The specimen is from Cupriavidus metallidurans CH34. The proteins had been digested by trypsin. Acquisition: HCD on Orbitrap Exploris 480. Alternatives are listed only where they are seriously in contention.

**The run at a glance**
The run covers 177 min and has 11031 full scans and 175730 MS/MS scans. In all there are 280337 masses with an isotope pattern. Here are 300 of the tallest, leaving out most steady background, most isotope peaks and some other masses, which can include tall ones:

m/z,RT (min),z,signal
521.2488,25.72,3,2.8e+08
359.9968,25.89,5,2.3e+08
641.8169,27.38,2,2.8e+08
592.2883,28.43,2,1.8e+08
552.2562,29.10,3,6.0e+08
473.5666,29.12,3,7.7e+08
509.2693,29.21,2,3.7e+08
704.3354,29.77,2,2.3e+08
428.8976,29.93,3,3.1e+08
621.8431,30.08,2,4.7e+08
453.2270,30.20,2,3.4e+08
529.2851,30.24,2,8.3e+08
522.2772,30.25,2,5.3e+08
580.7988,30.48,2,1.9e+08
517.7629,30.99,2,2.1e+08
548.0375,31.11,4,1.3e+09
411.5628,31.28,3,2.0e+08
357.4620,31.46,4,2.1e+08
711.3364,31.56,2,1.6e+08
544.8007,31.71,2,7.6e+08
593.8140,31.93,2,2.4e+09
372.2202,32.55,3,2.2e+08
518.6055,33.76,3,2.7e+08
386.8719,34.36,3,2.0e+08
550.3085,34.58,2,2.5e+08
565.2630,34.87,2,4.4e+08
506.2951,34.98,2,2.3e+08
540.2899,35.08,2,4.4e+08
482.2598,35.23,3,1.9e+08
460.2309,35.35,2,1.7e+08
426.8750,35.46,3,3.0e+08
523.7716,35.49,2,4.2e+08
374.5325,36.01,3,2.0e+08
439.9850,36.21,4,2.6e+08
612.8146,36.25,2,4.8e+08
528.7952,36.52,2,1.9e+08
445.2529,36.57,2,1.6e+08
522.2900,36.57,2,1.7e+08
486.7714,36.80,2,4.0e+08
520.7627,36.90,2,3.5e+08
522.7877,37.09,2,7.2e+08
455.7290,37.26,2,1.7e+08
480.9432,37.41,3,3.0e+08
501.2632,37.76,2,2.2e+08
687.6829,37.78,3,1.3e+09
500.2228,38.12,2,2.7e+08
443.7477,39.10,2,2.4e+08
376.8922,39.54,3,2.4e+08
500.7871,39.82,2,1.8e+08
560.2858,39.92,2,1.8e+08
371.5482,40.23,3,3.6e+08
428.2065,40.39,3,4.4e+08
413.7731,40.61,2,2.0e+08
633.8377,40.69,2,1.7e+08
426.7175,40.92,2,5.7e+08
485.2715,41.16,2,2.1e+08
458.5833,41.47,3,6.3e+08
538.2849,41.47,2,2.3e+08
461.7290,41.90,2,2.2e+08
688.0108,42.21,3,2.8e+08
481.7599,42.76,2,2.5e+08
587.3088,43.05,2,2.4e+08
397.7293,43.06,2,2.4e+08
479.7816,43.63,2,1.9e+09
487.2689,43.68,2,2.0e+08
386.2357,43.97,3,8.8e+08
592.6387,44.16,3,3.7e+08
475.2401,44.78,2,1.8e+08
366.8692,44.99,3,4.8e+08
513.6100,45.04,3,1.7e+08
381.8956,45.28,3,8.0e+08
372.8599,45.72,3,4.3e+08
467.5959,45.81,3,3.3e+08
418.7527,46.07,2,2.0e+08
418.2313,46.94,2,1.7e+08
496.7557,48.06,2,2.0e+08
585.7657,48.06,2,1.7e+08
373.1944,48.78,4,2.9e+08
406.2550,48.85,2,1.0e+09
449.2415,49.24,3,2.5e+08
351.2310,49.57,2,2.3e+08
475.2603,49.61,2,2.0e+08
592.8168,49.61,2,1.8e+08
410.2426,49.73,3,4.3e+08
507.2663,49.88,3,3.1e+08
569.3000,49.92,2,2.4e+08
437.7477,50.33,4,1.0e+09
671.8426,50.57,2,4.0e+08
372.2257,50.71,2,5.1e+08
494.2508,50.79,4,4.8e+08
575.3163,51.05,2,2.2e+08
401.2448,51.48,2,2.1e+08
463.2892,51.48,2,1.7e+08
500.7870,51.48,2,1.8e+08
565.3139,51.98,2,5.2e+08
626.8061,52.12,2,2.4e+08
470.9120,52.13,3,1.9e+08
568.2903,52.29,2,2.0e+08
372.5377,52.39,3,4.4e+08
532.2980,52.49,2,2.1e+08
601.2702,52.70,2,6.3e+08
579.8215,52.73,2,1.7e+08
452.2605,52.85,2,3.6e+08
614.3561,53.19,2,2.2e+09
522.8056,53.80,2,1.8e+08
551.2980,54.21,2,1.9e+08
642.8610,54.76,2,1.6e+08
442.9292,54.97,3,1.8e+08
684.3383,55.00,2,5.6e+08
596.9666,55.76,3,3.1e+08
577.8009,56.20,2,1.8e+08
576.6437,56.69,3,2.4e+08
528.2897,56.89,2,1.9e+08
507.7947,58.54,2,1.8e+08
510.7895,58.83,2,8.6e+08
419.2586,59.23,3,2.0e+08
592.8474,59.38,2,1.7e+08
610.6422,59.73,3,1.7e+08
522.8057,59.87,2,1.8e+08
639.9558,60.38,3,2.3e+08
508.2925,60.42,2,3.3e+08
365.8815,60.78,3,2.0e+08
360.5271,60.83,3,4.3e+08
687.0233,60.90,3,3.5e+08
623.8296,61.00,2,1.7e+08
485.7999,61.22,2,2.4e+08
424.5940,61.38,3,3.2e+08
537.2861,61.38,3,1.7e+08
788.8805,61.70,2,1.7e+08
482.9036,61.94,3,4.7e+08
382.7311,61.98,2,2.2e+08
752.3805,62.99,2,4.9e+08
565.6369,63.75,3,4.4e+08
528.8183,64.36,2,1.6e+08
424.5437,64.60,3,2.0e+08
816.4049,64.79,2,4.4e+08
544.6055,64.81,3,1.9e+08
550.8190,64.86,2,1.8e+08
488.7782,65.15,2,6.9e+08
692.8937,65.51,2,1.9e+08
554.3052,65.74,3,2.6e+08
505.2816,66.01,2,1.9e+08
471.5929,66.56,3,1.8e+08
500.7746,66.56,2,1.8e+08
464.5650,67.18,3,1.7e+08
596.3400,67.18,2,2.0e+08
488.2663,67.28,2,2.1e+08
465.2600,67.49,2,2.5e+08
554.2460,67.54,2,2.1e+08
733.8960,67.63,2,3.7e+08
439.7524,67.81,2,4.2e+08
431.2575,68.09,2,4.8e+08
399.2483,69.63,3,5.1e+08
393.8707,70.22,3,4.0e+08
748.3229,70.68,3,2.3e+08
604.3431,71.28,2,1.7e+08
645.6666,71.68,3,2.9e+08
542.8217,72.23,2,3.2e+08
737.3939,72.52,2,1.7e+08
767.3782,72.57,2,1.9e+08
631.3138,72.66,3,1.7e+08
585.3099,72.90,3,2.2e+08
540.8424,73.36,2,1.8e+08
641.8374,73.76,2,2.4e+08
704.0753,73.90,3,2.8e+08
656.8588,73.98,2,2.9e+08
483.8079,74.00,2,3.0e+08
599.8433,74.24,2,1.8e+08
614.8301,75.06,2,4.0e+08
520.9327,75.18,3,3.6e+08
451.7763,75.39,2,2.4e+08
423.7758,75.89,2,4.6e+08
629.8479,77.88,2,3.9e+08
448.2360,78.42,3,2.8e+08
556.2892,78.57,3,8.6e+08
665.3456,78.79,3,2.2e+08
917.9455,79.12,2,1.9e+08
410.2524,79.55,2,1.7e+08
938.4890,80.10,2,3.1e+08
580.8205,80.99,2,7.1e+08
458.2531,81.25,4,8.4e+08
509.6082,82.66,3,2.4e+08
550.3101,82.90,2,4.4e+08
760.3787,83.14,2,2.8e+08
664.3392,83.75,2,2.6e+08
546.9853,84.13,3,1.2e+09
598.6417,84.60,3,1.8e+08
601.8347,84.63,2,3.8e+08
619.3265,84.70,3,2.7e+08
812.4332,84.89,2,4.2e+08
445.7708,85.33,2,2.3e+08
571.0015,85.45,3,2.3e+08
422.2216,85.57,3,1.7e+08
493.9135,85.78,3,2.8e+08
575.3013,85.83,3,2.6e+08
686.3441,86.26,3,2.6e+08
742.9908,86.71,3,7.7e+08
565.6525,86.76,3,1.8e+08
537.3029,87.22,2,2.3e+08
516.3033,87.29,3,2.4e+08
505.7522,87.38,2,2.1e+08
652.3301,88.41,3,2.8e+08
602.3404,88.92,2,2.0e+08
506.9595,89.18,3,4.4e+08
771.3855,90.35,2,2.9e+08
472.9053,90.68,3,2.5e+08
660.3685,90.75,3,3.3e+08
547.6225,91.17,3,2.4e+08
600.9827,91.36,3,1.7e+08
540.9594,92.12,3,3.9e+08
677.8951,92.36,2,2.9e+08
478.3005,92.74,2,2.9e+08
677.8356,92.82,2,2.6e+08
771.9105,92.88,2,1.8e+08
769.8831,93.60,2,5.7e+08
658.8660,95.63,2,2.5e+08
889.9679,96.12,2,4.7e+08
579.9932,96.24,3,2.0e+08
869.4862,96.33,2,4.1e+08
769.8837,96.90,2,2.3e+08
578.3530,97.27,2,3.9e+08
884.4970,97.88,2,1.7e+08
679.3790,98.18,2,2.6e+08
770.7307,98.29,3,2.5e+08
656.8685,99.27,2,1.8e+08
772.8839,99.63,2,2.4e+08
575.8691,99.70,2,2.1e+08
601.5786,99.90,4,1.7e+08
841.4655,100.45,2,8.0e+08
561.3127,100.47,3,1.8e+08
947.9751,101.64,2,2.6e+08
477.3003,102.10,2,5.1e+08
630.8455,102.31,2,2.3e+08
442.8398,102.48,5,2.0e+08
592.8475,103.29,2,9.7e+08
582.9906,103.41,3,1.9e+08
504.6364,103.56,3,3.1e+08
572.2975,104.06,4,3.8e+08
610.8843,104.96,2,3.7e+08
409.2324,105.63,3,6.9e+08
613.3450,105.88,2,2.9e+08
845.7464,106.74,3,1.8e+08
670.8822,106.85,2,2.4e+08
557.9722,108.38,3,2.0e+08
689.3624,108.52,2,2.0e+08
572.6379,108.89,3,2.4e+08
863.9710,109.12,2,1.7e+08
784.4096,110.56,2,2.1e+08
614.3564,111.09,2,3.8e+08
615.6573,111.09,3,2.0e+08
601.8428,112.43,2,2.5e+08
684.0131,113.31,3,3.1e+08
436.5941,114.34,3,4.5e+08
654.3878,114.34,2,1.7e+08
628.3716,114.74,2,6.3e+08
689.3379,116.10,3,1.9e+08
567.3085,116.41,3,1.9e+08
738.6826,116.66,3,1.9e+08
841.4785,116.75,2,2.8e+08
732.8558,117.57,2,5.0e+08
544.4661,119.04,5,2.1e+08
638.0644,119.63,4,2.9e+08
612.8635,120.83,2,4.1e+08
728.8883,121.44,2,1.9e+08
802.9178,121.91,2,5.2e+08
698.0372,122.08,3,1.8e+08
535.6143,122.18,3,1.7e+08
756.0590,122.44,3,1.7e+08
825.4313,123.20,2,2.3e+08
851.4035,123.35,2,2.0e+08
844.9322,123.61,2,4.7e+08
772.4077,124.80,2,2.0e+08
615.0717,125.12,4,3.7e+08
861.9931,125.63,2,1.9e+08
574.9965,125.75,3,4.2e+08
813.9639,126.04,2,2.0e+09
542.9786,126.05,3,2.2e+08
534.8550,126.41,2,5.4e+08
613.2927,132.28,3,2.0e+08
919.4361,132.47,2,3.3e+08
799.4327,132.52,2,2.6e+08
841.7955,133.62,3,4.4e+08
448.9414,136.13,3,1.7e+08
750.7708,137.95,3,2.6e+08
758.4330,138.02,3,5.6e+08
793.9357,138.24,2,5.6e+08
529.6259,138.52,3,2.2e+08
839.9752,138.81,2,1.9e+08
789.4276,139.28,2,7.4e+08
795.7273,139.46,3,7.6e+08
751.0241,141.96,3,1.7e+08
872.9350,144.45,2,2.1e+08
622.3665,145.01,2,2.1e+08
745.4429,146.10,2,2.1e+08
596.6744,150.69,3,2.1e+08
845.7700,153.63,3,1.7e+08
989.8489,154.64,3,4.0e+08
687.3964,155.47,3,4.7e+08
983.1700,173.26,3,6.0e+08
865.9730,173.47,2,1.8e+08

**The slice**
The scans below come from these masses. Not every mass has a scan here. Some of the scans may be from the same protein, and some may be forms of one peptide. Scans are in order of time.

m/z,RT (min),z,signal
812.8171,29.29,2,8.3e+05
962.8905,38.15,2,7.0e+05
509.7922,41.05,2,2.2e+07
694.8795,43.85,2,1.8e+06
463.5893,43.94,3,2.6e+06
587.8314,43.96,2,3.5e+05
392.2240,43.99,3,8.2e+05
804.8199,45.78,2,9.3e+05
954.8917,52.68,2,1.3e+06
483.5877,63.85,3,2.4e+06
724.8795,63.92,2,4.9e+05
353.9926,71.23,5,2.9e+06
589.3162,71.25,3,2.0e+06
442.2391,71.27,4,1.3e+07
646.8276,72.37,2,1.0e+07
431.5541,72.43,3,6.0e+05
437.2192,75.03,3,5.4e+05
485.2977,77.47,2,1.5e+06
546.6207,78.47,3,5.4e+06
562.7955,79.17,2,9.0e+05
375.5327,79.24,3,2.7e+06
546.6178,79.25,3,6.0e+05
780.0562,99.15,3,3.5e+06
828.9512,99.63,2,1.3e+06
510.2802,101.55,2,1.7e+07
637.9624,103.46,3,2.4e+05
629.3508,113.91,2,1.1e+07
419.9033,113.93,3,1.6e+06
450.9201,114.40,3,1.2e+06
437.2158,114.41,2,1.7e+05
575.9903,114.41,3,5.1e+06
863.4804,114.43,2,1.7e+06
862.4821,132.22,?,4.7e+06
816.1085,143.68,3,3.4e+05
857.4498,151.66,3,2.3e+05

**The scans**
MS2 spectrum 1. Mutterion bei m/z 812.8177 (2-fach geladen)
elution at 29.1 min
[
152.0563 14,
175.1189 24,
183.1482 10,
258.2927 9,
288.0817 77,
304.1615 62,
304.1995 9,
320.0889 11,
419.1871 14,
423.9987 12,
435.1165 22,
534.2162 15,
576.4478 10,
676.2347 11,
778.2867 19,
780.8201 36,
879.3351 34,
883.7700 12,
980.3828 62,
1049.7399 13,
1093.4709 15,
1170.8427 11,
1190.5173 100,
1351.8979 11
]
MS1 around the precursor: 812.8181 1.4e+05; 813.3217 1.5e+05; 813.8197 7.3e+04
Peptide candidates:
1. DGDM(ox)PLTTEDDDER [99%]
Fragment annotation:
175.1189,y1
288.0817,b3
304.1615,y2
320.0889,int GDM(ox)
419.1871,y3
435.1165,b4
534.2162,y4
778.2867,y6
780.8201,p-CH4SO(2+)
879.3351,y7
980.3828,y8
1093.4709,y9
1190.5173,y10

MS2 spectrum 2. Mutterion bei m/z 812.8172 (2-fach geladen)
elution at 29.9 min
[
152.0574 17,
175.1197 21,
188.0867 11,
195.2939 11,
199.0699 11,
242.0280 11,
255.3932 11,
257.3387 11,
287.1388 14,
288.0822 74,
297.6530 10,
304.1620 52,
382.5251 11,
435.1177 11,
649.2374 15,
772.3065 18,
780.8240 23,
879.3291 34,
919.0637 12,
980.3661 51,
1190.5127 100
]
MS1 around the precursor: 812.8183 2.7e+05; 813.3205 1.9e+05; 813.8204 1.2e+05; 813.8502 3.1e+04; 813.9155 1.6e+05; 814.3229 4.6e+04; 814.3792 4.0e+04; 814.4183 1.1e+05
The same precursor as scan 1. Shared peaks include scan 1's b3, b4, y1, y2, y7, y8 and y10.
Peptide candidates:
1. DGDM(ox)PLTTEDDDER [99%]
Fragment annotation:
175.1197,y1
287.1388,y2-NH3
288.0822,b3
304.1620,y2
435.1177,b4
649.2374,y5
879.3291,y7
980.3661,y8
1190.5127,y10

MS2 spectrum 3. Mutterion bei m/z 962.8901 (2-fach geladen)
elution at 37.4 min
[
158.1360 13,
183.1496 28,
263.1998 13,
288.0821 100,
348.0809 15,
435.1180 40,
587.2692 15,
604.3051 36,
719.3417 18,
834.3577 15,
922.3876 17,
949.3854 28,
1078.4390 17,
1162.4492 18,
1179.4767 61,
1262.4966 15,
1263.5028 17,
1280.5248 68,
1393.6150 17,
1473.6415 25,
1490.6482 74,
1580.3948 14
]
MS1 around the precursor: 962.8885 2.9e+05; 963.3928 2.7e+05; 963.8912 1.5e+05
Relative to scan 1, this peptide measures about 300.14 Da heavier. Recurring here: that scan's b3 and b4. Shifted by that mass: scan 1's y2 to 604.3051 (y5 here), y4 to 834.3577 (y7 here), y6 to 1078.4390 (y9 here), y7 to 1179.4767 (y10 here), y8 to 1280.5248 (y11 here).
Peptide candidates:
1. DGDM(ox)PLTTEDDDERVSN [99%]
Fragment annotation:
288.0821,b3
435.1180,b4
604.3051,y5
834.3577,y7
949.3854,y8
1078.4390,y9
1162.4492,y10-NH3
1179.4767,y10
1263.5028,y11-NH3
1280.5248,y11
1393.6150,y12
1473.6415,y13-NH3
1490.6482,y13

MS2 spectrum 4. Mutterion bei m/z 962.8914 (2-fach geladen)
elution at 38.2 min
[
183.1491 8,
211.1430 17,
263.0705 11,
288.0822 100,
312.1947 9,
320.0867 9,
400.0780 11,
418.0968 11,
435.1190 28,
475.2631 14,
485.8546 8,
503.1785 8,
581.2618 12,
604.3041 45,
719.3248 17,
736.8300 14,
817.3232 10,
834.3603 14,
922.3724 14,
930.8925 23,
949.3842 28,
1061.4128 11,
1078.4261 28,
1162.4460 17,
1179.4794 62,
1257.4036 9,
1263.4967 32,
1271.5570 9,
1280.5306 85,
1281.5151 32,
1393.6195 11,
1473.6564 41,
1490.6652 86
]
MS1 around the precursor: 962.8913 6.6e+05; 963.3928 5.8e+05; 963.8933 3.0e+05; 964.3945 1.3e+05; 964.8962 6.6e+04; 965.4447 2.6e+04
Same precursor as scan 3. Shared peaks include scan 3's y5, y7, y8, y9, y10, y11, y12 and y13.
Peptide candidates:
1. DGDM(ox)PLTTEDDDERVSN [99%]
Fragment annotation:
183.1491,int PL-CO
211.1430,int PL
263.0705,int DM(ox)
288.0822,b3
312.1947,int PLT
435.1190,b4
475.2631,y4
581.2618,b6-CH4SO
604.3041,y5
719.3248,y6
736.8300,y13-H2O(2+)
817.3232,y7-NH3
834.3603,y7
930.8925,p-CH4SO(2+)
949.3842,y8
1061.4128,y9-NH3
1078.4261,y9
1162.4460,y10-NH3
1179.4794,y10
1263.4967,y11-NH3
1280.5306,y11
1393.6195,y12
1473.6564,y13-NH3
1490.6652,y13

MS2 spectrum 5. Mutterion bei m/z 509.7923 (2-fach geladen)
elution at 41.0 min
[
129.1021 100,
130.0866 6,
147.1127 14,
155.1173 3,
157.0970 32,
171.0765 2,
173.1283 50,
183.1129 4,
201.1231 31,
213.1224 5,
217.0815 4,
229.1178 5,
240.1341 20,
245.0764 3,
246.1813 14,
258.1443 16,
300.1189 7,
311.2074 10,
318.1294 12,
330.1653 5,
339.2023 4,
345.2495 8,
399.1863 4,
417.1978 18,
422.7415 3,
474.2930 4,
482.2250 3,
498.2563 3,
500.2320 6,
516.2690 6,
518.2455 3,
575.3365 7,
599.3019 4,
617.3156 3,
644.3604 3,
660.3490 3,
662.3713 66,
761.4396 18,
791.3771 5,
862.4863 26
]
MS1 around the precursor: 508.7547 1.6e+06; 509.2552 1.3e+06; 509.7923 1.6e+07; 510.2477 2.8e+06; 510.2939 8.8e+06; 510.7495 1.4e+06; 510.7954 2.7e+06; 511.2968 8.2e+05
Peptide candidates:
1. GVTVSTEVVK [99%]
Fragment annotation:
129.1021,a2
130.0866,y1-NH3
147.1127,y1
157.0970,b2
173.1283,int VT-CO
183.1129,int VT-H2O
201.1231,int VT
229.1178,int EV
240.1341,b3-H2O
246.1813,y2
258.1443,b3
300.1189,int STE-H2O
318.1294,int STE
330.1653,int TEV
339.2023,b4-H2O
345.2495,y3
417.1978,int VSTE
422.7415,y8-H2O(2+)
474.2930,y4
575.3365,y5
644.3604,y6-H2O
662.3713,y6
761.4396,y7
862.4863,y8

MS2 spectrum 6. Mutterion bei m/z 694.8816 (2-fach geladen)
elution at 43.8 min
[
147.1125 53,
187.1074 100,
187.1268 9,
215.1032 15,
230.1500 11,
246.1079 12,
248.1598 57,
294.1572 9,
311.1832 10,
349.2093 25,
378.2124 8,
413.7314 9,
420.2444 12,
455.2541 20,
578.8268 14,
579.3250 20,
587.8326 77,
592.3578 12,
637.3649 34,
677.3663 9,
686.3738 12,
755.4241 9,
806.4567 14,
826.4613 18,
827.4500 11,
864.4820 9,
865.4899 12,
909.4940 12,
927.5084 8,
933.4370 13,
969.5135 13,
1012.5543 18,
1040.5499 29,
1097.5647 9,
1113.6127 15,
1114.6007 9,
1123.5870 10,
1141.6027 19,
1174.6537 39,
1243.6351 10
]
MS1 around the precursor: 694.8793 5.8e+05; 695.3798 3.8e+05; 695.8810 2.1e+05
Peptide candidates:
1. DVPGRPALYATTK [99%]
Fragment annotation:
147.1125,y1
187.1074,a2
215.1032,b2
230.1500,y2-H2O
248.1598,y2
311.1832,int PGR
349.2093,y3
420.2444,y4
578.8268,y11-H2O(2+)
587.8326,y11(2+)
592.3578,int PGRPAL
637.3649,y12(2+)
806.4567,b8
864.4820,y8
969.5135,b9
1012.5543,a10
1040.5499,b10
1123.5870,b11-H2O
1141.6027,b11
1174.6537,y11

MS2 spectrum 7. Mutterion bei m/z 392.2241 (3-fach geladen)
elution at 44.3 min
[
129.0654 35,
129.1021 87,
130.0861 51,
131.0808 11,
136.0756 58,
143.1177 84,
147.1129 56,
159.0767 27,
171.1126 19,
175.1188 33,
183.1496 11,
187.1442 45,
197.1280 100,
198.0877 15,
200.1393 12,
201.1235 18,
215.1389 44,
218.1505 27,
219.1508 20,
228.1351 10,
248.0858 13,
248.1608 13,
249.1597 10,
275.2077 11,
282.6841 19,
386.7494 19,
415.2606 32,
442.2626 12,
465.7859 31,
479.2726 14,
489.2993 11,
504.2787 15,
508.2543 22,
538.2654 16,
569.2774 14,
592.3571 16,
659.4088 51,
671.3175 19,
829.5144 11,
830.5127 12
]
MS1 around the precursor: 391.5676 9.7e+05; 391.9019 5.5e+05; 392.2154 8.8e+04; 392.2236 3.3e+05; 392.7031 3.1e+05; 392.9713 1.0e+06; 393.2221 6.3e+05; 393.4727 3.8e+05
Relative to scan 6, the neutral mass is about 214.10 Da lighter. Recurring here: that scan's y1 and y2. Moved by the same mass: scan 6's b8 to 592.3571 (b6 here).
Peptide candidates:
1. PGRPALYATTK [85%]
Fragment annotation:
129.1021,y1-H2O
130.0861,y1-NH3
136.0756,imm Y
147.1129,y1
248.1608,y2
479.2726,b5
592.3571,b6

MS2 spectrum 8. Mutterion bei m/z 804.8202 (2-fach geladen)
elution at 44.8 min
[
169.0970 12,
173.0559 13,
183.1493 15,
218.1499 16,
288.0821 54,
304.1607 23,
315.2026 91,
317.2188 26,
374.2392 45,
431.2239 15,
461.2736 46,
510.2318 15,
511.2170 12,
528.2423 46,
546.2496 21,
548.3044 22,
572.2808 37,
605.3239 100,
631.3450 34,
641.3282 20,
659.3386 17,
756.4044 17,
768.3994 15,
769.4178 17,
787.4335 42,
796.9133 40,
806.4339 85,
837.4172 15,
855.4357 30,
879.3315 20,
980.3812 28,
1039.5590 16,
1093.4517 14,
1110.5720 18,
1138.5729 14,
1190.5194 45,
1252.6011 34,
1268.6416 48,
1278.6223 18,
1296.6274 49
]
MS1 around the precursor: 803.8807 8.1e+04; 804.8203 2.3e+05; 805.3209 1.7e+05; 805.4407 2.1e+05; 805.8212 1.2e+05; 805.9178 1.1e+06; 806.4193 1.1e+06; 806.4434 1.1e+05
Against scan 2, this peptide measures about 15.99 Da lighter. Shared peaks include that scan's b3, y2, y7, y8 and y10.
Peptide candidates:
1. DGDMPLTTEDDDER [99%]
Fragment annotation:
173.0559,b2
288.0821,b3
304.1607,y2
879.3315,y7
980.3812,y8
1093.4517,y9
1190.5194,y10

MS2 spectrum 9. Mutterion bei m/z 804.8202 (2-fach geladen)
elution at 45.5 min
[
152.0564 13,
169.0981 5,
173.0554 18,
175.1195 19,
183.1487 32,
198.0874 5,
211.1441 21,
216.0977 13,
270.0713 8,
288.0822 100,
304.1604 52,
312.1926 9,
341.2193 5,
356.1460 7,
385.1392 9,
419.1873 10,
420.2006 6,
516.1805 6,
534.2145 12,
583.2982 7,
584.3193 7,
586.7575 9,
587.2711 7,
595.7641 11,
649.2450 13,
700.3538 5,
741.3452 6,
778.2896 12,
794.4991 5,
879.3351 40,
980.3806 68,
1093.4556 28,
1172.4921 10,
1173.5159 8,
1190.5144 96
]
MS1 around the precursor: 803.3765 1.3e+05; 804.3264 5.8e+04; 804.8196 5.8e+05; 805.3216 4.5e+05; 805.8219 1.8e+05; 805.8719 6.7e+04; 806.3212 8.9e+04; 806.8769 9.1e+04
Same precursor as scan 8. Shared peaks include scan 8's b2, b3, y2, y7, y8, y9 and y10.
Peptide candidates:
1. DGDMPLTTEDDDER [99%]
Fragment annotation:
173.0554,b2
175.1195,y1
183.1487,int PL-CO
211.1441,int PL
270.0713,b3-H2O
288.0822,b3
304.1604,y2
312.1926,int PLT
419.1873,y3
516.1805,b5
534.2145,y4
586.7575,y10-H2O(2+)
595.7641,y10(2+)
649.2450,y5
778.2896,y6
879.3351,y7
980.3806,y8
1093.4556,y9
1172.4921,y10-H2O
1190.5144,y10

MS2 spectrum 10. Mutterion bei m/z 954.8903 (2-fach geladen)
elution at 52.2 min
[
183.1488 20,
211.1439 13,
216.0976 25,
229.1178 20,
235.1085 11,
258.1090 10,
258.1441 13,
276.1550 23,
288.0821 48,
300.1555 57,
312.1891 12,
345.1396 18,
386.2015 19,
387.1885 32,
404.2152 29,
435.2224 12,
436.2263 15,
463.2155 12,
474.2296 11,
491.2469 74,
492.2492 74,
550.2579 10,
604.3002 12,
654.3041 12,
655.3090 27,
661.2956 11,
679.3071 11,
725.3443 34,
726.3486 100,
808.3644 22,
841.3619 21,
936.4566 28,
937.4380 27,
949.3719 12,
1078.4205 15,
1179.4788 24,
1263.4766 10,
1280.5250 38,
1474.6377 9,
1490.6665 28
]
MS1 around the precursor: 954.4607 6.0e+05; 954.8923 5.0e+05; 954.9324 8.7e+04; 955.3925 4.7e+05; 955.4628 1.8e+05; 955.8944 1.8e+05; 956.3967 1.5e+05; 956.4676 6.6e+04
Relative to scan 3, this peptide measures about 16.00 Da lighter. The peaks in common include scan 3's b3, y5, y8, y9, y10, y11 and y13.
Peptide candidates:
1. DGDMPLTTEDDDERVSN [90%]
Fragment annotation:
288.0821,b3
604.3002,y5
949.3719,y8
1078.4205,y9
1179.4788,y10
1263.4766,y11-NH3
1280.5250,y11
1490.6665,y13

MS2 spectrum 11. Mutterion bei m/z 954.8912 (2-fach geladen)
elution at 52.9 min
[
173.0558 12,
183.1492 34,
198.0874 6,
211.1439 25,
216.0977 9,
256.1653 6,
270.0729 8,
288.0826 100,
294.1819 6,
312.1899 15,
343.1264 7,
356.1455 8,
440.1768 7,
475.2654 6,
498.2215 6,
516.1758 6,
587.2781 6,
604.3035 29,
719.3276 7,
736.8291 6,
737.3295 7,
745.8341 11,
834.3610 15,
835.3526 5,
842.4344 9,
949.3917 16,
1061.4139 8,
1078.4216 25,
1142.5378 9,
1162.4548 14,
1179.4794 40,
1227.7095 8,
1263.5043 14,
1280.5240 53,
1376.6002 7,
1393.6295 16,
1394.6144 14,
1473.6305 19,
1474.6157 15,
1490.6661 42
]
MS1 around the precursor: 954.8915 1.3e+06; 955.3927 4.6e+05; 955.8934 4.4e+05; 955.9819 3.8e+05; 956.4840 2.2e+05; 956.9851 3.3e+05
Same precursor as scan 10. Recurring here: scan 10's b3, y5, y8, y9, y10, y11 and y13.
Peptide candidates:
1. DGDMPLTTEDDDERVSN [99%]
Fragment annotation:
173.0558,b2
183.1492,int PL-CO
211.1439,int PL
270.0729,b3-H2O
288.0826,b3
294.1819,int PLT-H2O
312.1899,int PLT
475.2654,y4
516.1758,b5
587.2781,y5-NH3
604.3035,y5
719.3276,y6
736.8291,y13-H2O(2+)
737.3295,y13-NH3(2+)
745.8341,y13(2+)
834.3610,y7
949.3917,y8
1061.4139,y9-NH3
1078.4216,y9
1162.4548,y10-NH3
1179.4794,y10
1263.5043,y11-NH3
1280.5240,y11
1376.6002,y12-NH3
1393.6295,y12
1473.6305,y13-NH3
1490.6661,y13

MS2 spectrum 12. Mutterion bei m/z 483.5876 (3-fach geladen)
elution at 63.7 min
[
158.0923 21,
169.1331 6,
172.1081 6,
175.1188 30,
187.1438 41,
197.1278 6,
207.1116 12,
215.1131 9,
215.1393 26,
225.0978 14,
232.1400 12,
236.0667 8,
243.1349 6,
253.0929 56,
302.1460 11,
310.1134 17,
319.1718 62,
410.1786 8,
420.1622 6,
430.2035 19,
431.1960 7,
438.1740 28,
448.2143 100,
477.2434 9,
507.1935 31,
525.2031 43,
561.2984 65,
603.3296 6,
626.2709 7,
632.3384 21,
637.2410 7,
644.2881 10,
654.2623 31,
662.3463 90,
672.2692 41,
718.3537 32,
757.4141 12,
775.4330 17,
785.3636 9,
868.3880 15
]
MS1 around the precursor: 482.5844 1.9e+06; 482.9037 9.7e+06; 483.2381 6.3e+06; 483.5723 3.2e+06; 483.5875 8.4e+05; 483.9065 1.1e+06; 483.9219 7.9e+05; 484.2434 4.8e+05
Peptide candidates:
1. RLFADDVGADTIR [90%]
Fragment annotation:
158.0923,y1-NH3
175.1188,y1
603.3296,b5
632.3384,y6
718.3537,b6
Probably mixed in: DHGQSFLTLESGR (3+), giving y2 232.1400, b2 253.0929, b3 310.1134, y3 319.1718, b4 438.1740, y4 448.2143, b5 525.2031, y5 561.2984, y6 662.3463, b6 672.2692, y7 775.4330

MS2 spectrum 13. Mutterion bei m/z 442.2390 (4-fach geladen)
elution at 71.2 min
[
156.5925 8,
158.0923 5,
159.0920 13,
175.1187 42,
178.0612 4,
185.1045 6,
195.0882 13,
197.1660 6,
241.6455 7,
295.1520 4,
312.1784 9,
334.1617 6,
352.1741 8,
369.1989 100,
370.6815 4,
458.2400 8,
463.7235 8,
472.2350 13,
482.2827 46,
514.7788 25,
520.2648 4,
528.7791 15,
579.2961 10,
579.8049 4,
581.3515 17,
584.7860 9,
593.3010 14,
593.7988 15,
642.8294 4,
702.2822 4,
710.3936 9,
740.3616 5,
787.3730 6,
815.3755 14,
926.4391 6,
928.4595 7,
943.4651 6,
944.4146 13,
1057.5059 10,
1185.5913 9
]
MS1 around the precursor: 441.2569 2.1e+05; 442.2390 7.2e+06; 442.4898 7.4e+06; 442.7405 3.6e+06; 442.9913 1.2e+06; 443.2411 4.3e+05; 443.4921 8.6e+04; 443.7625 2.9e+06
Peptide candidates:
1. KLEDRDWIEVIGHR [99%]
Fragment annotation:
156.5925,y2(2+)
158.0923,y1-NH3
159.0920,imm W
175.1187,y1
185.1045,y3(2+)
195.0882,int GH
241.6455,y4(2+)
295.1520,y2-NH3
312.1784,y2
352.1741,y3-NH3
369.1989,y3
370.6815,b6-NH3(2+)
463.7235,b7-NH3(2+)
472.2350,b7(2+)
482.2827,y4
520.2648,b8-NH3(2+)
528.7791,b8(2+)
581.3515,y5
584.7860,b9-NH3(2+)
593.3010,b9(2+)
593.7988,b9(2+) iso1
642.8294,b10(2+)
710.3936,y6
740.3616,b6-NH3
926.4391,b7-NH3
943.4651,b7
1185.5913,b9

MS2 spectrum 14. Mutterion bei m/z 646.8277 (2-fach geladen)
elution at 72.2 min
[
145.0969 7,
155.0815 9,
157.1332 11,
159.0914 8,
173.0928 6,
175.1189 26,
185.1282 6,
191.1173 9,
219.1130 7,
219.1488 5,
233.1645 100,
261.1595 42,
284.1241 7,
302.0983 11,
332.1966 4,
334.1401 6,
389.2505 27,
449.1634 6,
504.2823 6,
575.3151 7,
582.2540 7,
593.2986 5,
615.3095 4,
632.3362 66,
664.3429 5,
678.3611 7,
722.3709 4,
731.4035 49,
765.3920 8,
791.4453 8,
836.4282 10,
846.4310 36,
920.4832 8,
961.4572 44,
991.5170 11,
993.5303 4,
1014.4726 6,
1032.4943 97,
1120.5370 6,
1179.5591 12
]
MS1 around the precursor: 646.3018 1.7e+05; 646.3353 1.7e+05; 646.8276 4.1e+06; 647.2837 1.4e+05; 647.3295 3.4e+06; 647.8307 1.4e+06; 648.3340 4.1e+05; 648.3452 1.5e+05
Peptide candidates:
1. LFADDVGADTIR [99%]
Fragment annotation:
175.1189,y1
191.1173,int FA-CO
219.1130,int FA
233.1645,a2
261.1595,b2
302.0983,int ADD
332.1966,b3
334.1401,int FAD
389.2505,y3
449.1634,int FADD
504.2823,y4
575.3151,y5
615.3095,y6-NH3
632.3362,y6
731.4035,y7
846.4310,y8
961.4572,y9
1032.4943,y10
1179.5591,y11

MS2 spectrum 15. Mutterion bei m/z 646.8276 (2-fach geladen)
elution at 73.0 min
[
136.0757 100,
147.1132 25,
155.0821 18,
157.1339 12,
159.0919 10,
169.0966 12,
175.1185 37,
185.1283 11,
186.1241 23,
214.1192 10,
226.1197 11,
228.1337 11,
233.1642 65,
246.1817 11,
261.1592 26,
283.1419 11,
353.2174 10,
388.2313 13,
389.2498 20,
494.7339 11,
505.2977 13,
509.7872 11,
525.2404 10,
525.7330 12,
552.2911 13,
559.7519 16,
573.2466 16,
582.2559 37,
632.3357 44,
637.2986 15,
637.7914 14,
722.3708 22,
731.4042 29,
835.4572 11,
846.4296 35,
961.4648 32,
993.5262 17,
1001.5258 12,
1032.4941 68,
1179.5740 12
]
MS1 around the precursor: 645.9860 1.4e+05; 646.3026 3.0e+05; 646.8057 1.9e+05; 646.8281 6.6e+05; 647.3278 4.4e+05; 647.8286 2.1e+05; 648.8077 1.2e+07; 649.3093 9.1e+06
The same precursor as scan 14. Recurring here: that scan's b2, y1, y3, y6, y7, y8, y9 and y10.
Peptide candidates:
1. LFADDVGADTIR [99%]
Fragment annotation:
175.1185,y1
228.1337,int VGA
233.1642,a2
261.1592,b2
389.2498,y3
632.3357,y6
731.4042,y7
846.4296,y8
961.4648,y9
1032.4941,y10

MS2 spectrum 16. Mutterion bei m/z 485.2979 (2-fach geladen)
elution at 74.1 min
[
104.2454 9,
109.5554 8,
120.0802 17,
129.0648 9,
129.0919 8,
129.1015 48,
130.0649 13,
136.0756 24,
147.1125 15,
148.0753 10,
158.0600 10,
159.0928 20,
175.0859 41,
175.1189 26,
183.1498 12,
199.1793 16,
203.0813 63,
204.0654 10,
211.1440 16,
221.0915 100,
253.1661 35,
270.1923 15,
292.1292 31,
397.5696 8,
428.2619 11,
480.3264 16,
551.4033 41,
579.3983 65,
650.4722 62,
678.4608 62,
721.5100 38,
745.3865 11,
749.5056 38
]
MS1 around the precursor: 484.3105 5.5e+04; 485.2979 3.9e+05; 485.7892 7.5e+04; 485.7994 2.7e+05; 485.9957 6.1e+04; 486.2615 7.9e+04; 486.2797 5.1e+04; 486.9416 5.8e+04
Peptide candidates: no peptide assigned

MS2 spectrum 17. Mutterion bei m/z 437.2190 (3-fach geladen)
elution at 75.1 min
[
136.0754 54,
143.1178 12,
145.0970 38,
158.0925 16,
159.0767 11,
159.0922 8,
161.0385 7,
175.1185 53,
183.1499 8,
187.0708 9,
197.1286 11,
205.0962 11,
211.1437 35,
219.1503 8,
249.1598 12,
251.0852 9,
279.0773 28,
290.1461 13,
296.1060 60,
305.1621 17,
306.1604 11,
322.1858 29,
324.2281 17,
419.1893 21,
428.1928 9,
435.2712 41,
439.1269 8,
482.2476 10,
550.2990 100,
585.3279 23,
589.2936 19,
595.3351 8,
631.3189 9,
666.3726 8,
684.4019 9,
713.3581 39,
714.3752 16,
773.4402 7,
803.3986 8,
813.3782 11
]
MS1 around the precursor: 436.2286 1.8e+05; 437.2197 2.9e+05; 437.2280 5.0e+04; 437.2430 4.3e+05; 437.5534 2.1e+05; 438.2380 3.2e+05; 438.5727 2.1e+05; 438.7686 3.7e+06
Peptide candidates: unidentified

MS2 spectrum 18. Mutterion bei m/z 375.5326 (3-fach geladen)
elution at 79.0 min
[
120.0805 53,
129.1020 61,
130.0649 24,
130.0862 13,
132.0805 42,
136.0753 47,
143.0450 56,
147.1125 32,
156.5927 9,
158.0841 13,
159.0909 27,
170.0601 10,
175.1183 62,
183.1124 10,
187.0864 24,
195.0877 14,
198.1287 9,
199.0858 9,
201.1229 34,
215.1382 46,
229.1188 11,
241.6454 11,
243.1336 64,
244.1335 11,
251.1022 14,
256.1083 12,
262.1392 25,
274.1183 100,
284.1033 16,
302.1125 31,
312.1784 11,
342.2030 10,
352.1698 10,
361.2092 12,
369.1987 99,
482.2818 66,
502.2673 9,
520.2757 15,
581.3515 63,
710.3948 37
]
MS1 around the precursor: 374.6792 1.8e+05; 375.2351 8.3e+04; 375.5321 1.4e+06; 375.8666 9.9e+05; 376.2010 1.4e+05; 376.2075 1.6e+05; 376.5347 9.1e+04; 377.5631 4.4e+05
Against scan 13, this peptide measures about 641.35 Da lighter. The peaks in common include that scan's y1, y2, y2(2+), y3, y4, y4(2+), y5 and y6. Shifted by that mass: scan 13's b7 to 302.1125 (b2 here).
Peptide candidates:
1. DWIEVIGHR [99%]
Fragment annotation:
156.5927,y2(2+)
159.0909,imm W
175.1183,y1
195.0877,int GH
201.1229,int EV-CO
215.1382,int IE-CO
229.1188,int EV
241.6454,y4(2+)
243.1336,int IE
274.1183,a2
284.1033,b2-H2O
302.1125,b2
312.1784,y2
342.2030,int IEV
352.1698,y3-NH3
369.1987,y3
482.2818,y4
581.3515,y5
710.3948,y6

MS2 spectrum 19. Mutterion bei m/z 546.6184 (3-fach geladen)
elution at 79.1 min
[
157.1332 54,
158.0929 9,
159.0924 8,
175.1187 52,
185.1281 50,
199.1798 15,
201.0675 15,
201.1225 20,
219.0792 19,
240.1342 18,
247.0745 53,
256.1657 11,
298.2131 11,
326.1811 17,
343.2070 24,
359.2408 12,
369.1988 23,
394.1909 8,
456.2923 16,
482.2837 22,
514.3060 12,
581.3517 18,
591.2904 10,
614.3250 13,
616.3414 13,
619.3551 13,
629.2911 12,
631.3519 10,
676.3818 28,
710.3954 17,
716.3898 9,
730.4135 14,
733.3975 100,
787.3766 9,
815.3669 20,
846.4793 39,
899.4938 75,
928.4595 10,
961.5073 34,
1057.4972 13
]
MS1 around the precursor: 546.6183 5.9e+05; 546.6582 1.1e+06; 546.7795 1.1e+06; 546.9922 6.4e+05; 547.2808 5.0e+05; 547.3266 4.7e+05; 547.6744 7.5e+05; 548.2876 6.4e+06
Against scan 13, the neutral mass is about 128.09 Da lighter. The peaks in common include scan 13's y1, y3, y4, y5 and y6. Shifted by that mass: that scan's b7 to 815.3669 (b6 here), b9 to 1057.4972 (b8 here).
Peptide candidates:
1. LEDRDWIEVIGHR [99%]
Fragment annotation:
158.0929,y1-NH3
159.0924,imm W
175.1187,y1
369.1988,y3
482.2837,y4
581.3517,y5
629.2911,b5
710.3954,y6
787.3766,a6
815.3669,b6
928.4595,b7
1057.4972,b8
Probably mixed in: MDLGGYLPAR (2+), giving b2 247.0745, y3 343.2070, y4 456.2923, y5 619.3551, y6 676.3818, y7 733.3975, y8 846.4793, y9 961.5073

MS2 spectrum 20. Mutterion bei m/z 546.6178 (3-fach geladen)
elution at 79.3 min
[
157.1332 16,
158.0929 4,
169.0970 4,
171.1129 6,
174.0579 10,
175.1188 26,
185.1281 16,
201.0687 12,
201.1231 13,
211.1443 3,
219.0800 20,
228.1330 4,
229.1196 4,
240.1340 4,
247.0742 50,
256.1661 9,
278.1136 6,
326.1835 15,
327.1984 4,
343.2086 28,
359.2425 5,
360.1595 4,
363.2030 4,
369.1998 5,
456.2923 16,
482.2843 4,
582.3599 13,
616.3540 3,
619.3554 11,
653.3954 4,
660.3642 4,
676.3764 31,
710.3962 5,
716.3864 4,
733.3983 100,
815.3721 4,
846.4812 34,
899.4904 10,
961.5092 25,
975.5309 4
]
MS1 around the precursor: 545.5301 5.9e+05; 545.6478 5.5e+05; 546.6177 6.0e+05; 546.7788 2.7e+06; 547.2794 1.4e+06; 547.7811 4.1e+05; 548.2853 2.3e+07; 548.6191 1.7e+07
Same precursor as scan 19 and at about the same time. Recurring here: scan 19's b6, y1, y3, y4 and y6.
Peptide candidates:
1. LEDRDWIEVIGHR [90%]
Fragment annotation:
158.0929,y1-NH3
175.1188,y1
369.1998,y3
482.2843,y4
710.3962,y6
815.3721,b6
Probably mixed in: MDLGGYLPAR (2+), giving b2 247.0742, y3 343.2086, b3 360.1595, y4 456.2923, y5 619.3554, y6 676.3764, y7 733.3983, y8 846.4812, y9 961.5092

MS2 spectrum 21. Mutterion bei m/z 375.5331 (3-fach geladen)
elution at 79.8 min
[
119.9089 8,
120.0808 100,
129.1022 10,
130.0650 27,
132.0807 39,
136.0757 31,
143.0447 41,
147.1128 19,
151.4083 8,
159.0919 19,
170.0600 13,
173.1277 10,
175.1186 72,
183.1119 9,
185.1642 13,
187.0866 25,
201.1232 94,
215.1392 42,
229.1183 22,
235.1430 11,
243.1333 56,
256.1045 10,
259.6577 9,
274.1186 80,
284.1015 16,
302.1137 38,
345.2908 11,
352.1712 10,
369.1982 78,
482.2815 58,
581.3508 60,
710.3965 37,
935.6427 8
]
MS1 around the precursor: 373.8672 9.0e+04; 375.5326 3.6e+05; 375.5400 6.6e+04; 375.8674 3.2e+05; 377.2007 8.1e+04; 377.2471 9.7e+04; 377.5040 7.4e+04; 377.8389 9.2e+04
Same precursor as scan 18. The peaks in common include that scan's b2, y1, y3, y4, y5 and y6.
Peptide candidates:
1. DWIEVIGHR [99%]
Fragment annotation:
159.0919,imm W
175.1186,y1
201.1232,int EV-CO
215.1392,int IE-CO
229.1183,int EV
243.1333,int IE
274.1186,a2
284.1015,b2-H2O
302.1137,b2
352.1712,y3-NH3
369.1982,y3
482.2815,y4
581.3508,y5
710.3965,y6

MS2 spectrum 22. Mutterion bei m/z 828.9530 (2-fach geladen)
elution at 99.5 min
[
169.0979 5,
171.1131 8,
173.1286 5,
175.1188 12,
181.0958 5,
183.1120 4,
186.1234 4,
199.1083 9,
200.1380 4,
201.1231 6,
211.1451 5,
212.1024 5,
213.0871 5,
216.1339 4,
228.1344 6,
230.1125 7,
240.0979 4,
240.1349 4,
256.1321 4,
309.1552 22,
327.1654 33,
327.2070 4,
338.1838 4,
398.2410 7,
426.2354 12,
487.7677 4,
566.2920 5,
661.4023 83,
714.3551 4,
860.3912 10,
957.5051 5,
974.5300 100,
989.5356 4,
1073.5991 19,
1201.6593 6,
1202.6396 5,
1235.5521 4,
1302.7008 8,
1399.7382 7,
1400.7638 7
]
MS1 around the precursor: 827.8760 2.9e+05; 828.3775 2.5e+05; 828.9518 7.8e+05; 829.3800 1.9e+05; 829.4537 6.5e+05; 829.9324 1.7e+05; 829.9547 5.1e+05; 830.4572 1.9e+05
Peptide candidates:
1. GSLPTQVPTDPLIYR [99%]
Fragment annotation:
171.1131,int PT-CO
173.1286,int SL-CO
175.1188,y1
181.0958,int PT-H2O
183.1120,int SL-H2O
199.1083,int PT
200.1380,int QV-CO
201.1231,int SL
211.1451,int LP
212.1024,int TQ-H2O
213.0871,int DP
228.1344,int QV
230.1125,int TQ
240.1349,b3-H2O
309.1552,int PTQ-H2O
327.1654,int PTQ
338.1838,y2
426.2354,int PTQV
487.7677,y8(2+)
566.2920,b6-H2O
661.4023,y5
957.5051,y8-NH3
974.5300,y8
1073.5991,y9
1201.6593,y10
1302.7008,y11

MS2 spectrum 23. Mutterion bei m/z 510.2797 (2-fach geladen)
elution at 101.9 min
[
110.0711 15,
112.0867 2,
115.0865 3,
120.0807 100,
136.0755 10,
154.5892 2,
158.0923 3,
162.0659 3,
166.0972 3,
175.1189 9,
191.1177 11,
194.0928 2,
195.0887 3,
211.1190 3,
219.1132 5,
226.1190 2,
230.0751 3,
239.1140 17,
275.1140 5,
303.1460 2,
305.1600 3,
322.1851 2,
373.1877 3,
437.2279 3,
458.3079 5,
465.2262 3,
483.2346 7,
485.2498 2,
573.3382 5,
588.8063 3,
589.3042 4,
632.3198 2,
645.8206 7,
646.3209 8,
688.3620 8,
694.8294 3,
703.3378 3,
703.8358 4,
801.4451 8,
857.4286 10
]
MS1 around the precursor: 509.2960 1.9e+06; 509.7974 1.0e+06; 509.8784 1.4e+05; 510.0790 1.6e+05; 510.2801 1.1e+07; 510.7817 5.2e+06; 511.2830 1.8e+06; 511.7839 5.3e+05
Peptide candidates:
1. AFLDDLGLR [99%]
Fragment annotation:
112.0867,imm R-NH3
120.0807,imm F
158.0923,y1-NH3
175.1189,y1
191.1177,a2
219.1132,b2
458.3079,y4
573.3382,y5
688.3620,y6
801.4451,y7

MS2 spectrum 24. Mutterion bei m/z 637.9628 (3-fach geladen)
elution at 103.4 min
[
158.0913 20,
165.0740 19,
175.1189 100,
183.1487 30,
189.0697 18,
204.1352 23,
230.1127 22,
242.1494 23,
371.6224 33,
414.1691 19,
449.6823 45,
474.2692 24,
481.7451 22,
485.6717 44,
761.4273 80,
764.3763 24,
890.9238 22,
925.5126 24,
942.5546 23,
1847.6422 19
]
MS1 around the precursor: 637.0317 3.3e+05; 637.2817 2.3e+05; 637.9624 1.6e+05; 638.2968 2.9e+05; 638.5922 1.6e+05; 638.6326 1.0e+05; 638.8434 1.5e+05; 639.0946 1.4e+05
Peptide candidates: no peptide assigned

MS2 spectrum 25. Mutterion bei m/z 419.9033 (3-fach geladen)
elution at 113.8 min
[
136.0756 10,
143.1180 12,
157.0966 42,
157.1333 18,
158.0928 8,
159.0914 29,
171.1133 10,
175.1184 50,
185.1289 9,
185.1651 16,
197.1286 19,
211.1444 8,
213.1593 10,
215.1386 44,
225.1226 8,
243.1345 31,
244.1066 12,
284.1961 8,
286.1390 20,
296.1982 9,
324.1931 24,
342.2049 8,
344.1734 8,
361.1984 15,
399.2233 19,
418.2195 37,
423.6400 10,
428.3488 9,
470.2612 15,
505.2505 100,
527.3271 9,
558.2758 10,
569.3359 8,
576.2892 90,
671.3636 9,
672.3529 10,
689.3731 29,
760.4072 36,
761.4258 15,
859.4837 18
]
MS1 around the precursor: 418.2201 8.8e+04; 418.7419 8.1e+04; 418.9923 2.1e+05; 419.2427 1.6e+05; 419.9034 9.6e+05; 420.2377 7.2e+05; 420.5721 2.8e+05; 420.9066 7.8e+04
Peptide candidates:
1. GVELVALASGWR [99%]
Fragment annotation:
143.1180,int VA-CO
157.0966,b2
157.1333,int AL-CO
158.0928,y1-NH3
159.0914,imm W
171.1133,int VA
175.1184,y1
185.1289,int AL
185.1651,int LV-CO
213.1593,int LV
215.1386,int EL-CO
225.1226,int EL-H2O
243.1345,int EL
244.1066,int GW
284.1961,int LVA
286.1390,b3
324.1931,int VEL-H2O
342.2049,int VEL
344.1734,y2-NH3
361.1984,y2
399.2233,b4
418.2195,y3
505.2505,y4
558.2758,y5-H2O
569.3359,b6
576.2892,y5
671.3636,y6-H2O
672.3529,y6-NH3
689.3731,y6
760.4072,y7
859.4837,y8

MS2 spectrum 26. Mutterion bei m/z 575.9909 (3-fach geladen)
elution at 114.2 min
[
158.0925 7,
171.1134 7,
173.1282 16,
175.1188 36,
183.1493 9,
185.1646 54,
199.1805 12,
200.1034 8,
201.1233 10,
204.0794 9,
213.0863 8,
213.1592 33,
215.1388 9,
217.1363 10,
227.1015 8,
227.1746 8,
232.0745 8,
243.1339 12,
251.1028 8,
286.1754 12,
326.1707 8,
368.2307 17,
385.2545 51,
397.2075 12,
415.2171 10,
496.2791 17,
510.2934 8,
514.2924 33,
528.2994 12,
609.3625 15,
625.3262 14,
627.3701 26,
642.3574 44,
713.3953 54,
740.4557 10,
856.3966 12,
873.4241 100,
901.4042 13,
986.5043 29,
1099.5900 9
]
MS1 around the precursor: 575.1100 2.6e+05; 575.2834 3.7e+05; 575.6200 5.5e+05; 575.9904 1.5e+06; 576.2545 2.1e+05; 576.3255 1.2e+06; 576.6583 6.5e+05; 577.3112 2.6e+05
Peptide candidates:
1. IVLETALIC(cam)AQEPLR [99%]
Fragment annotation:
158.0925,y1-NH3
175.1188,y1
185.1646,a2
199.1805,int LI-CO
200.1034,int AQ
204.0794,int C(cam)A-CO
213.1592,b2
215.1388,int LE-CO
227.1015,int EP
227.1746,int LI
232.0745,int C(cam)A
243.1339,int LE
286.1754,int TAL
368.2307,y3-NH3
385.2545,y3
415.2171,int LETA
514.2924,y4
609.3625,b6-H2O
625.3262,y5-NH3
627.3701,b6
642.3574,y5
713.3953,y6
740.4557,b7
856.3966,y7-NH3
873.4241,y7
986.5043,y8
1099.5900,y9

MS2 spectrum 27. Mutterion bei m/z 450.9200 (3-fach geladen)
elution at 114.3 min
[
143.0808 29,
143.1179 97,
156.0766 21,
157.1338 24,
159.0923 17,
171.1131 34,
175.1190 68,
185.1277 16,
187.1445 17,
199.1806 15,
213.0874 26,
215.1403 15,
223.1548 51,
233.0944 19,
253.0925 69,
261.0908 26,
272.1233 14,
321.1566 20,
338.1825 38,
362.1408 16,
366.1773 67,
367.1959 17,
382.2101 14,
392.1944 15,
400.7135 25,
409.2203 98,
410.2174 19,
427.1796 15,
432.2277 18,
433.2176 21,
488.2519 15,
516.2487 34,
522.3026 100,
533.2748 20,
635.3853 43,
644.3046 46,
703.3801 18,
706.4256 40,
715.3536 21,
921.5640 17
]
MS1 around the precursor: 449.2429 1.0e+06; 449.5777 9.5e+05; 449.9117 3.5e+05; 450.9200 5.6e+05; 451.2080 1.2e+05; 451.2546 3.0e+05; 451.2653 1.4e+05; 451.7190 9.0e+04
Peptide candidates:
1. AVMETLAIIAYR [99%]
Fragment annotation:
143.1179,a2
157.1338,int LA-CO
171.1131,b2
175.1190,y1
185.1277,int LA
187.1445,int TL-CO
215.1403,int TL
233.0944,int ME-CO
261.0908,int ME
321.1566,y2-NH3
338.1825,y2
362.1408,int MET
392.1944,y3-NH3
409.2203,y3
522.3026,y4
635.3853,y5
706.4256,y6

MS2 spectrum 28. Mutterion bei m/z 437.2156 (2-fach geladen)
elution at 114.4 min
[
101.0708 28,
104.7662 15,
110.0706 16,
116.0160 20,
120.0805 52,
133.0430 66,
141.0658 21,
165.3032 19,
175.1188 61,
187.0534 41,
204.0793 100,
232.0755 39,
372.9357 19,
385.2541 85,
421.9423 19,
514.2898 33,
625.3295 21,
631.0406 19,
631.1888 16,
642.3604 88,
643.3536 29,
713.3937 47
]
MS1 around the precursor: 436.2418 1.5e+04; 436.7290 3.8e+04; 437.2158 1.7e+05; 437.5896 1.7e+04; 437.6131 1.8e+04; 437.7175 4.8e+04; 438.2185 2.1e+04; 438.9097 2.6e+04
Compared with scan 26, the neutral mass is about 852.53 Da lighter. The two peak together, so the shorter may have broken off the longer in the ion source. Shared peaks include that scan's y1, y3, y4, y5 and y6.
Peptide candidates:
1. C(cam)AQEPLR [99%]
Fragment annotation:
101.0708,imm Q
133.0430,a1
175.1188,y1
204.0793,a2
232.0755,b2
385.2541,y3
514.2898,y4
625.3295,y5-NH3
642.3604,y5
713.3937,y6

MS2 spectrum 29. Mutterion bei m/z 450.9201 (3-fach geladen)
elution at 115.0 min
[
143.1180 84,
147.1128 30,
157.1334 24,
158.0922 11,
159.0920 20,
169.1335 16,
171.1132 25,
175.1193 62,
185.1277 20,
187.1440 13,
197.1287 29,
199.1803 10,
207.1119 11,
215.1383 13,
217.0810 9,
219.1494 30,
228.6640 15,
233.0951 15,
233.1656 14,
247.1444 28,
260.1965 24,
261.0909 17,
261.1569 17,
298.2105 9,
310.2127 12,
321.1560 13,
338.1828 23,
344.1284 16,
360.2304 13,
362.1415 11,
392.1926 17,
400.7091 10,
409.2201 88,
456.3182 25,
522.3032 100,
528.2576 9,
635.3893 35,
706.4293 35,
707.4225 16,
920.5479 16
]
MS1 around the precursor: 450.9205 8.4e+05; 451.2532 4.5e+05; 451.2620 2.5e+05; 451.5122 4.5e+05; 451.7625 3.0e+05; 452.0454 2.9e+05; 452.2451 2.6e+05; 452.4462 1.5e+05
Same precursor as scan 27. Shared peaks include that scan's b2, y1, y2, y3, y4, y5 and y6.
Peptide candidates:
1. AVMETLAIIAYR [99%]
Fragment annotation:
143.1180,a2
157.1334,int LA-CO
158.0922,y1-NH3
171.1132,b2
175.1193,y1
185.1277,int LA
187.1440,int TL-CO
197.1287,int TL-H2O
215.1383,int TL
233.0951,int ME-CO
261.0909,int ME
298.2105,int LAI
321.1560,y2-NH3
338.1828,y2
344.1284,int MET-H2O
362.1415,int MET
392.1926,y3-NH3
409.2201,y3
522.3032,y4
635.3893,y5
706.4293,y6

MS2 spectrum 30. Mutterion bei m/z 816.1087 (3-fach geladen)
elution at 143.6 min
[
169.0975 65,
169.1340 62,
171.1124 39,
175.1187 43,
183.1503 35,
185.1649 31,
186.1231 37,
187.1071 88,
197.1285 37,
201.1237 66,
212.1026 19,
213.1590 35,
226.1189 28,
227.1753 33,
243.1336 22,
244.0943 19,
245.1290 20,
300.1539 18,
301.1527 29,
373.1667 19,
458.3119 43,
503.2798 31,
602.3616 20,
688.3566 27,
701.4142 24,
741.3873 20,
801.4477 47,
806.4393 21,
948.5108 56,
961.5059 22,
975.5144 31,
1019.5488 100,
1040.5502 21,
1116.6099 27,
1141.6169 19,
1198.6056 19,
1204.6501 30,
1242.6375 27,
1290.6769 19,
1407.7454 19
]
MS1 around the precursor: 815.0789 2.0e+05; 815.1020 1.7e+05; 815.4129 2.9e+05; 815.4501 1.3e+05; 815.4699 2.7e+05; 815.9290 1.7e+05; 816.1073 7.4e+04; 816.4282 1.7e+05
Against scan 6, this peptide measures about 1057.56 Da heavier. Shared peaks include scan 6's b8, b10 and b11. Moved by the same mass, divided by the ion's charge: scan 6's y1 to 1204.6501 (y10 here), y11(2+) to 1116.6099 (y20(2+) here).
Peptide candidates:
1. DVPGRPALYATTK(cam)AFLDDLGLR [90%]
Fragment annotation:
169.0975,int PA
169.1340,int VP-CO
171.1124,int LG
175.1187,y1
187.1071,a2
197.1285,int VP
458.3119,y4
688.3566,y6
741.3873,b14-NH3(2+)
801.4477,y7
806.4393,b8
948.5108,y8
961.5059,y17(2+)
1019.5488,y9
1040.5502,b10
1116.6099,y20(2+)
1141.6169,b11
1204.6501,y10
1242.6375,b12

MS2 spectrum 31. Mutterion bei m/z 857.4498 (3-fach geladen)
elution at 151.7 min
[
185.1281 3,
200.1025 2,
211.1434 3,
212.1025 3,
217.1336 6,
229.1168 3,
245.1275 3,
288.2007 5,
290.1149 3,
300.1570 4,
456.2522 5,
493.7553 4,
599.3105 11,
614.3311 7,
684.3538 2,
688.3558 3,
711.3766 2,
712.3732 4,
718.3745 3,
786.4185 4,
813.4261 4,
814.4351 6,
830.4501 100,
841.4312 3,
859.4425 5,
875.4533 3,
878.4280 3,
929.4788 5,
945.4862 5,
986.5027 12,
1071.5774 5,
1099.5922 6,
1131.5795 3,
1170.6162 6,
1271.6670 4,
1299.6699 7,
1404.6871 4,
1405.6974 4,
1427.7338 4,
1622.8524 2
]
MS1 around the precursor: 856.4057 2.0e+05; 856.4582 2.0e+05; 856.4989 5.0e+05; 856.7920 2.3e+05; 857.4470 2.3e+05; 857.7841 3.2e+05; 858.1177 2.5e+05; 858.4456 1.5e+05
Peptide candidates:
1. (ac)-MNTQEAKIVLETALIC(cam)AQEPLR [90%]
Fragment annotation:
288.2007,y2
493.7553,y8(2+)
929.4788,b16(2+)
986.5027,y8
1099.5922,y9
1170.6162,b10
1271.6670,y11
1299.6699,b11

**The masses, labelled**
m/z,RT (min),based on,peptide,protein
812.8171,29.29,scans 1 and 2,DGDM(ox)PLTTEDDDER,Transcriptional regulator (ScpB/YpuH-like) (Q1LLR2)
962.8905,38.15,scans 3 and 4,DGDM(ox)PLTTEDDDERVSN,Transcriptional regulator (ScpB/YpuH-like) (Q1LLR2)
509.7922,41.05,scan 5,GVTVSTEVVK,Transcriptional regulator (ScpB/YpuH-like) (Q1LLR2)
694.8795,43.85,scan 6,DVPGRPALYATTK,Transcriptional regulator (ScpB/YpuH-like) (Q1LLR2)
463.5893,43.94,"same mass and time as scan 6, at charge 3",DVPGRPALYATTK,Transcriptional regulator (ScpB/YpuH-like) (Q1LLR2)
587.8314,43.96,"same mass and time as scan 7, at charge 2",PGRPALYATTK,Transcriptional regulator (ScpB/YpuH-like) (Q1LLR2)
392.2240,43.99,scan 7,PGRPALYATTK,Transcriptional regulator (ScpB/YpuH-like) (Q1LLR2)
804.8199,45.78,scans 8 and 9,DGDMPLTTEDDDER,Transcriptional regulator (ScpB/YpuH-like) (Q1LLR2)
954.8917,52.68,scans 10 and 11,DGDMPLTTEDDDERVSN,Transcriptional regulator (ScpB/YpuH-like) (Q1LLR2)
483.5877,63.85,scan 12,RLFADDVGADTIR,Transcriptional regulator (ScpB/YpuH-like) (Q1LLR2)
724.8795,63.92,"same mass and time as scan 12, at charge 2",RLFADDVGADTIR,Transcriptional regulator (ScpB/YpuH-like) (Q1LLR2)
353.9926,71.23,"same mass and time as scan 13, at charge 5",KLEDRDWIEVIGHR,Transcriptional regulator (ScpB/YpuH-like) (Q1LLR2)
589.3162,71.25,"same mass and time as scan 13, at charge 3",KLEDRDWIEVIGHR,Transcriptional regulator (ScpB/YpuH-like) (Q1LLR2)
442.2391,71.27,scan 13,KLEDRDWIEVIGHR,Transcriptional regulator (ScpB/YpuH-like) (Q1LLR2)
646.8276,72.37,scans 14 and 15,LFADDVGADTIR,Transcriptional regulator (ScpB/YpuH-like) (Q1LLR2)
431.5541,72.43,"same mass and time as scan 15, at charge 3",LFADDVGADTIR,Transcriptional regulator (ScpB/YpuH-like) (Q1LLR2)
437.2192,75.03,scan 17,unknown,-
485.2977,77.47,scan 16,unknown,-
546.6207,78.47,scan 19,LEDRDWIEVIGHR,Transcriptional regulator (ScpB/YpuH-like) (Q1LLR2)
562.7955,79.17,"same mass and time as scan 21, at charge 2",DWIEVIGHR,Transcriptional regulator (ScpB/YpuH-like) (Q1LLR2)
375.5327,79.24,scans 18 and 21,DWIEVIGHR,Transcriptional regulator (ScpB/YpuH-like) (Q1LLR2)
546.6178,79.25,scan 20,LEDRDWIEVIGHR,Transcriptional regulator (ScpB/YpuH-like) (Q1LLR2)
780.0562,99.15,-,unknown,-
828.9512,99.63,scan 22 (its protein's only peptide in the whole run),GSLPTQVPTDPLIYR,cynS (rests on one peptide)
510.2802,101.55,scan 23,AFLDDLGLR,Transcriptional regulator (ScpB/YpuH-like) (Q1LLR2)
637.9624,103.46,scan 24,unknown,-
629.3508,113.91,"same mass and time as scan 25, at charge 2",GVELVALASGWR,Transcriptional regulator (ScpB/YpuH-like) (Q1LLR2)
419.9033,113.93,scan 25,GVELVALASGWR,Transcriptional regulator (ScpB/YpuH-like) (Q1LLR2)
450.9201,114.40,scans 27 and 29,AVMETLAIIAYR,Transcriptional regulator (ScpB/YpuH-like) (Q1LLR2)
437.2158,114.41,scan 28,C(cam)AQEPLR,Transcriptional regulator (ScpB/YpuH-like) (Q1LLR2)
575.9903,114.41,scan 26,IVLETALIC(cam)AQEPLR,Transcriptional regulator (ScpB/YpuH-like) (Q1LLR2)
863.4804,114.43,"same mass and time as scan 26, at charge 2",IVLETALIC(cam)AQEPLR,Transcriptional regulator (ScpB/YpuH-like) (Q1LLR2)
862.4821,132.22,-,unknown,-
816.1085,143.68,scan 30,DVPGRPALYATTK(cam)AFLDDLGLR,Transcriptional regulator (ScpB/YpuH-like) (Q1LLR2)
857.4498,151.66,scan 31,(ac)-MNTQEAKIVLETALIC(cam)AQEPLR,Transcriptional regulator (ScpB/YpuH-like) (Q1LLR2)

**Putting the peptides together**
- Scans 1, 2, 3, 4, 5, 6, 7, 8, 9, 10, 11, 12, 13, 14, 15, 18, 19, 20, 21, 23, 25, 26, 27, 28, 29, 30 and 31: 17 peptides of Transcriptional regulator (ScpB/YpuH-like) (Rmet_2035, Q1LLR2). These scans cover residues 1-22, 28-40, 54-65, 90-101, 114-159 and 286-302 of its 302 residues.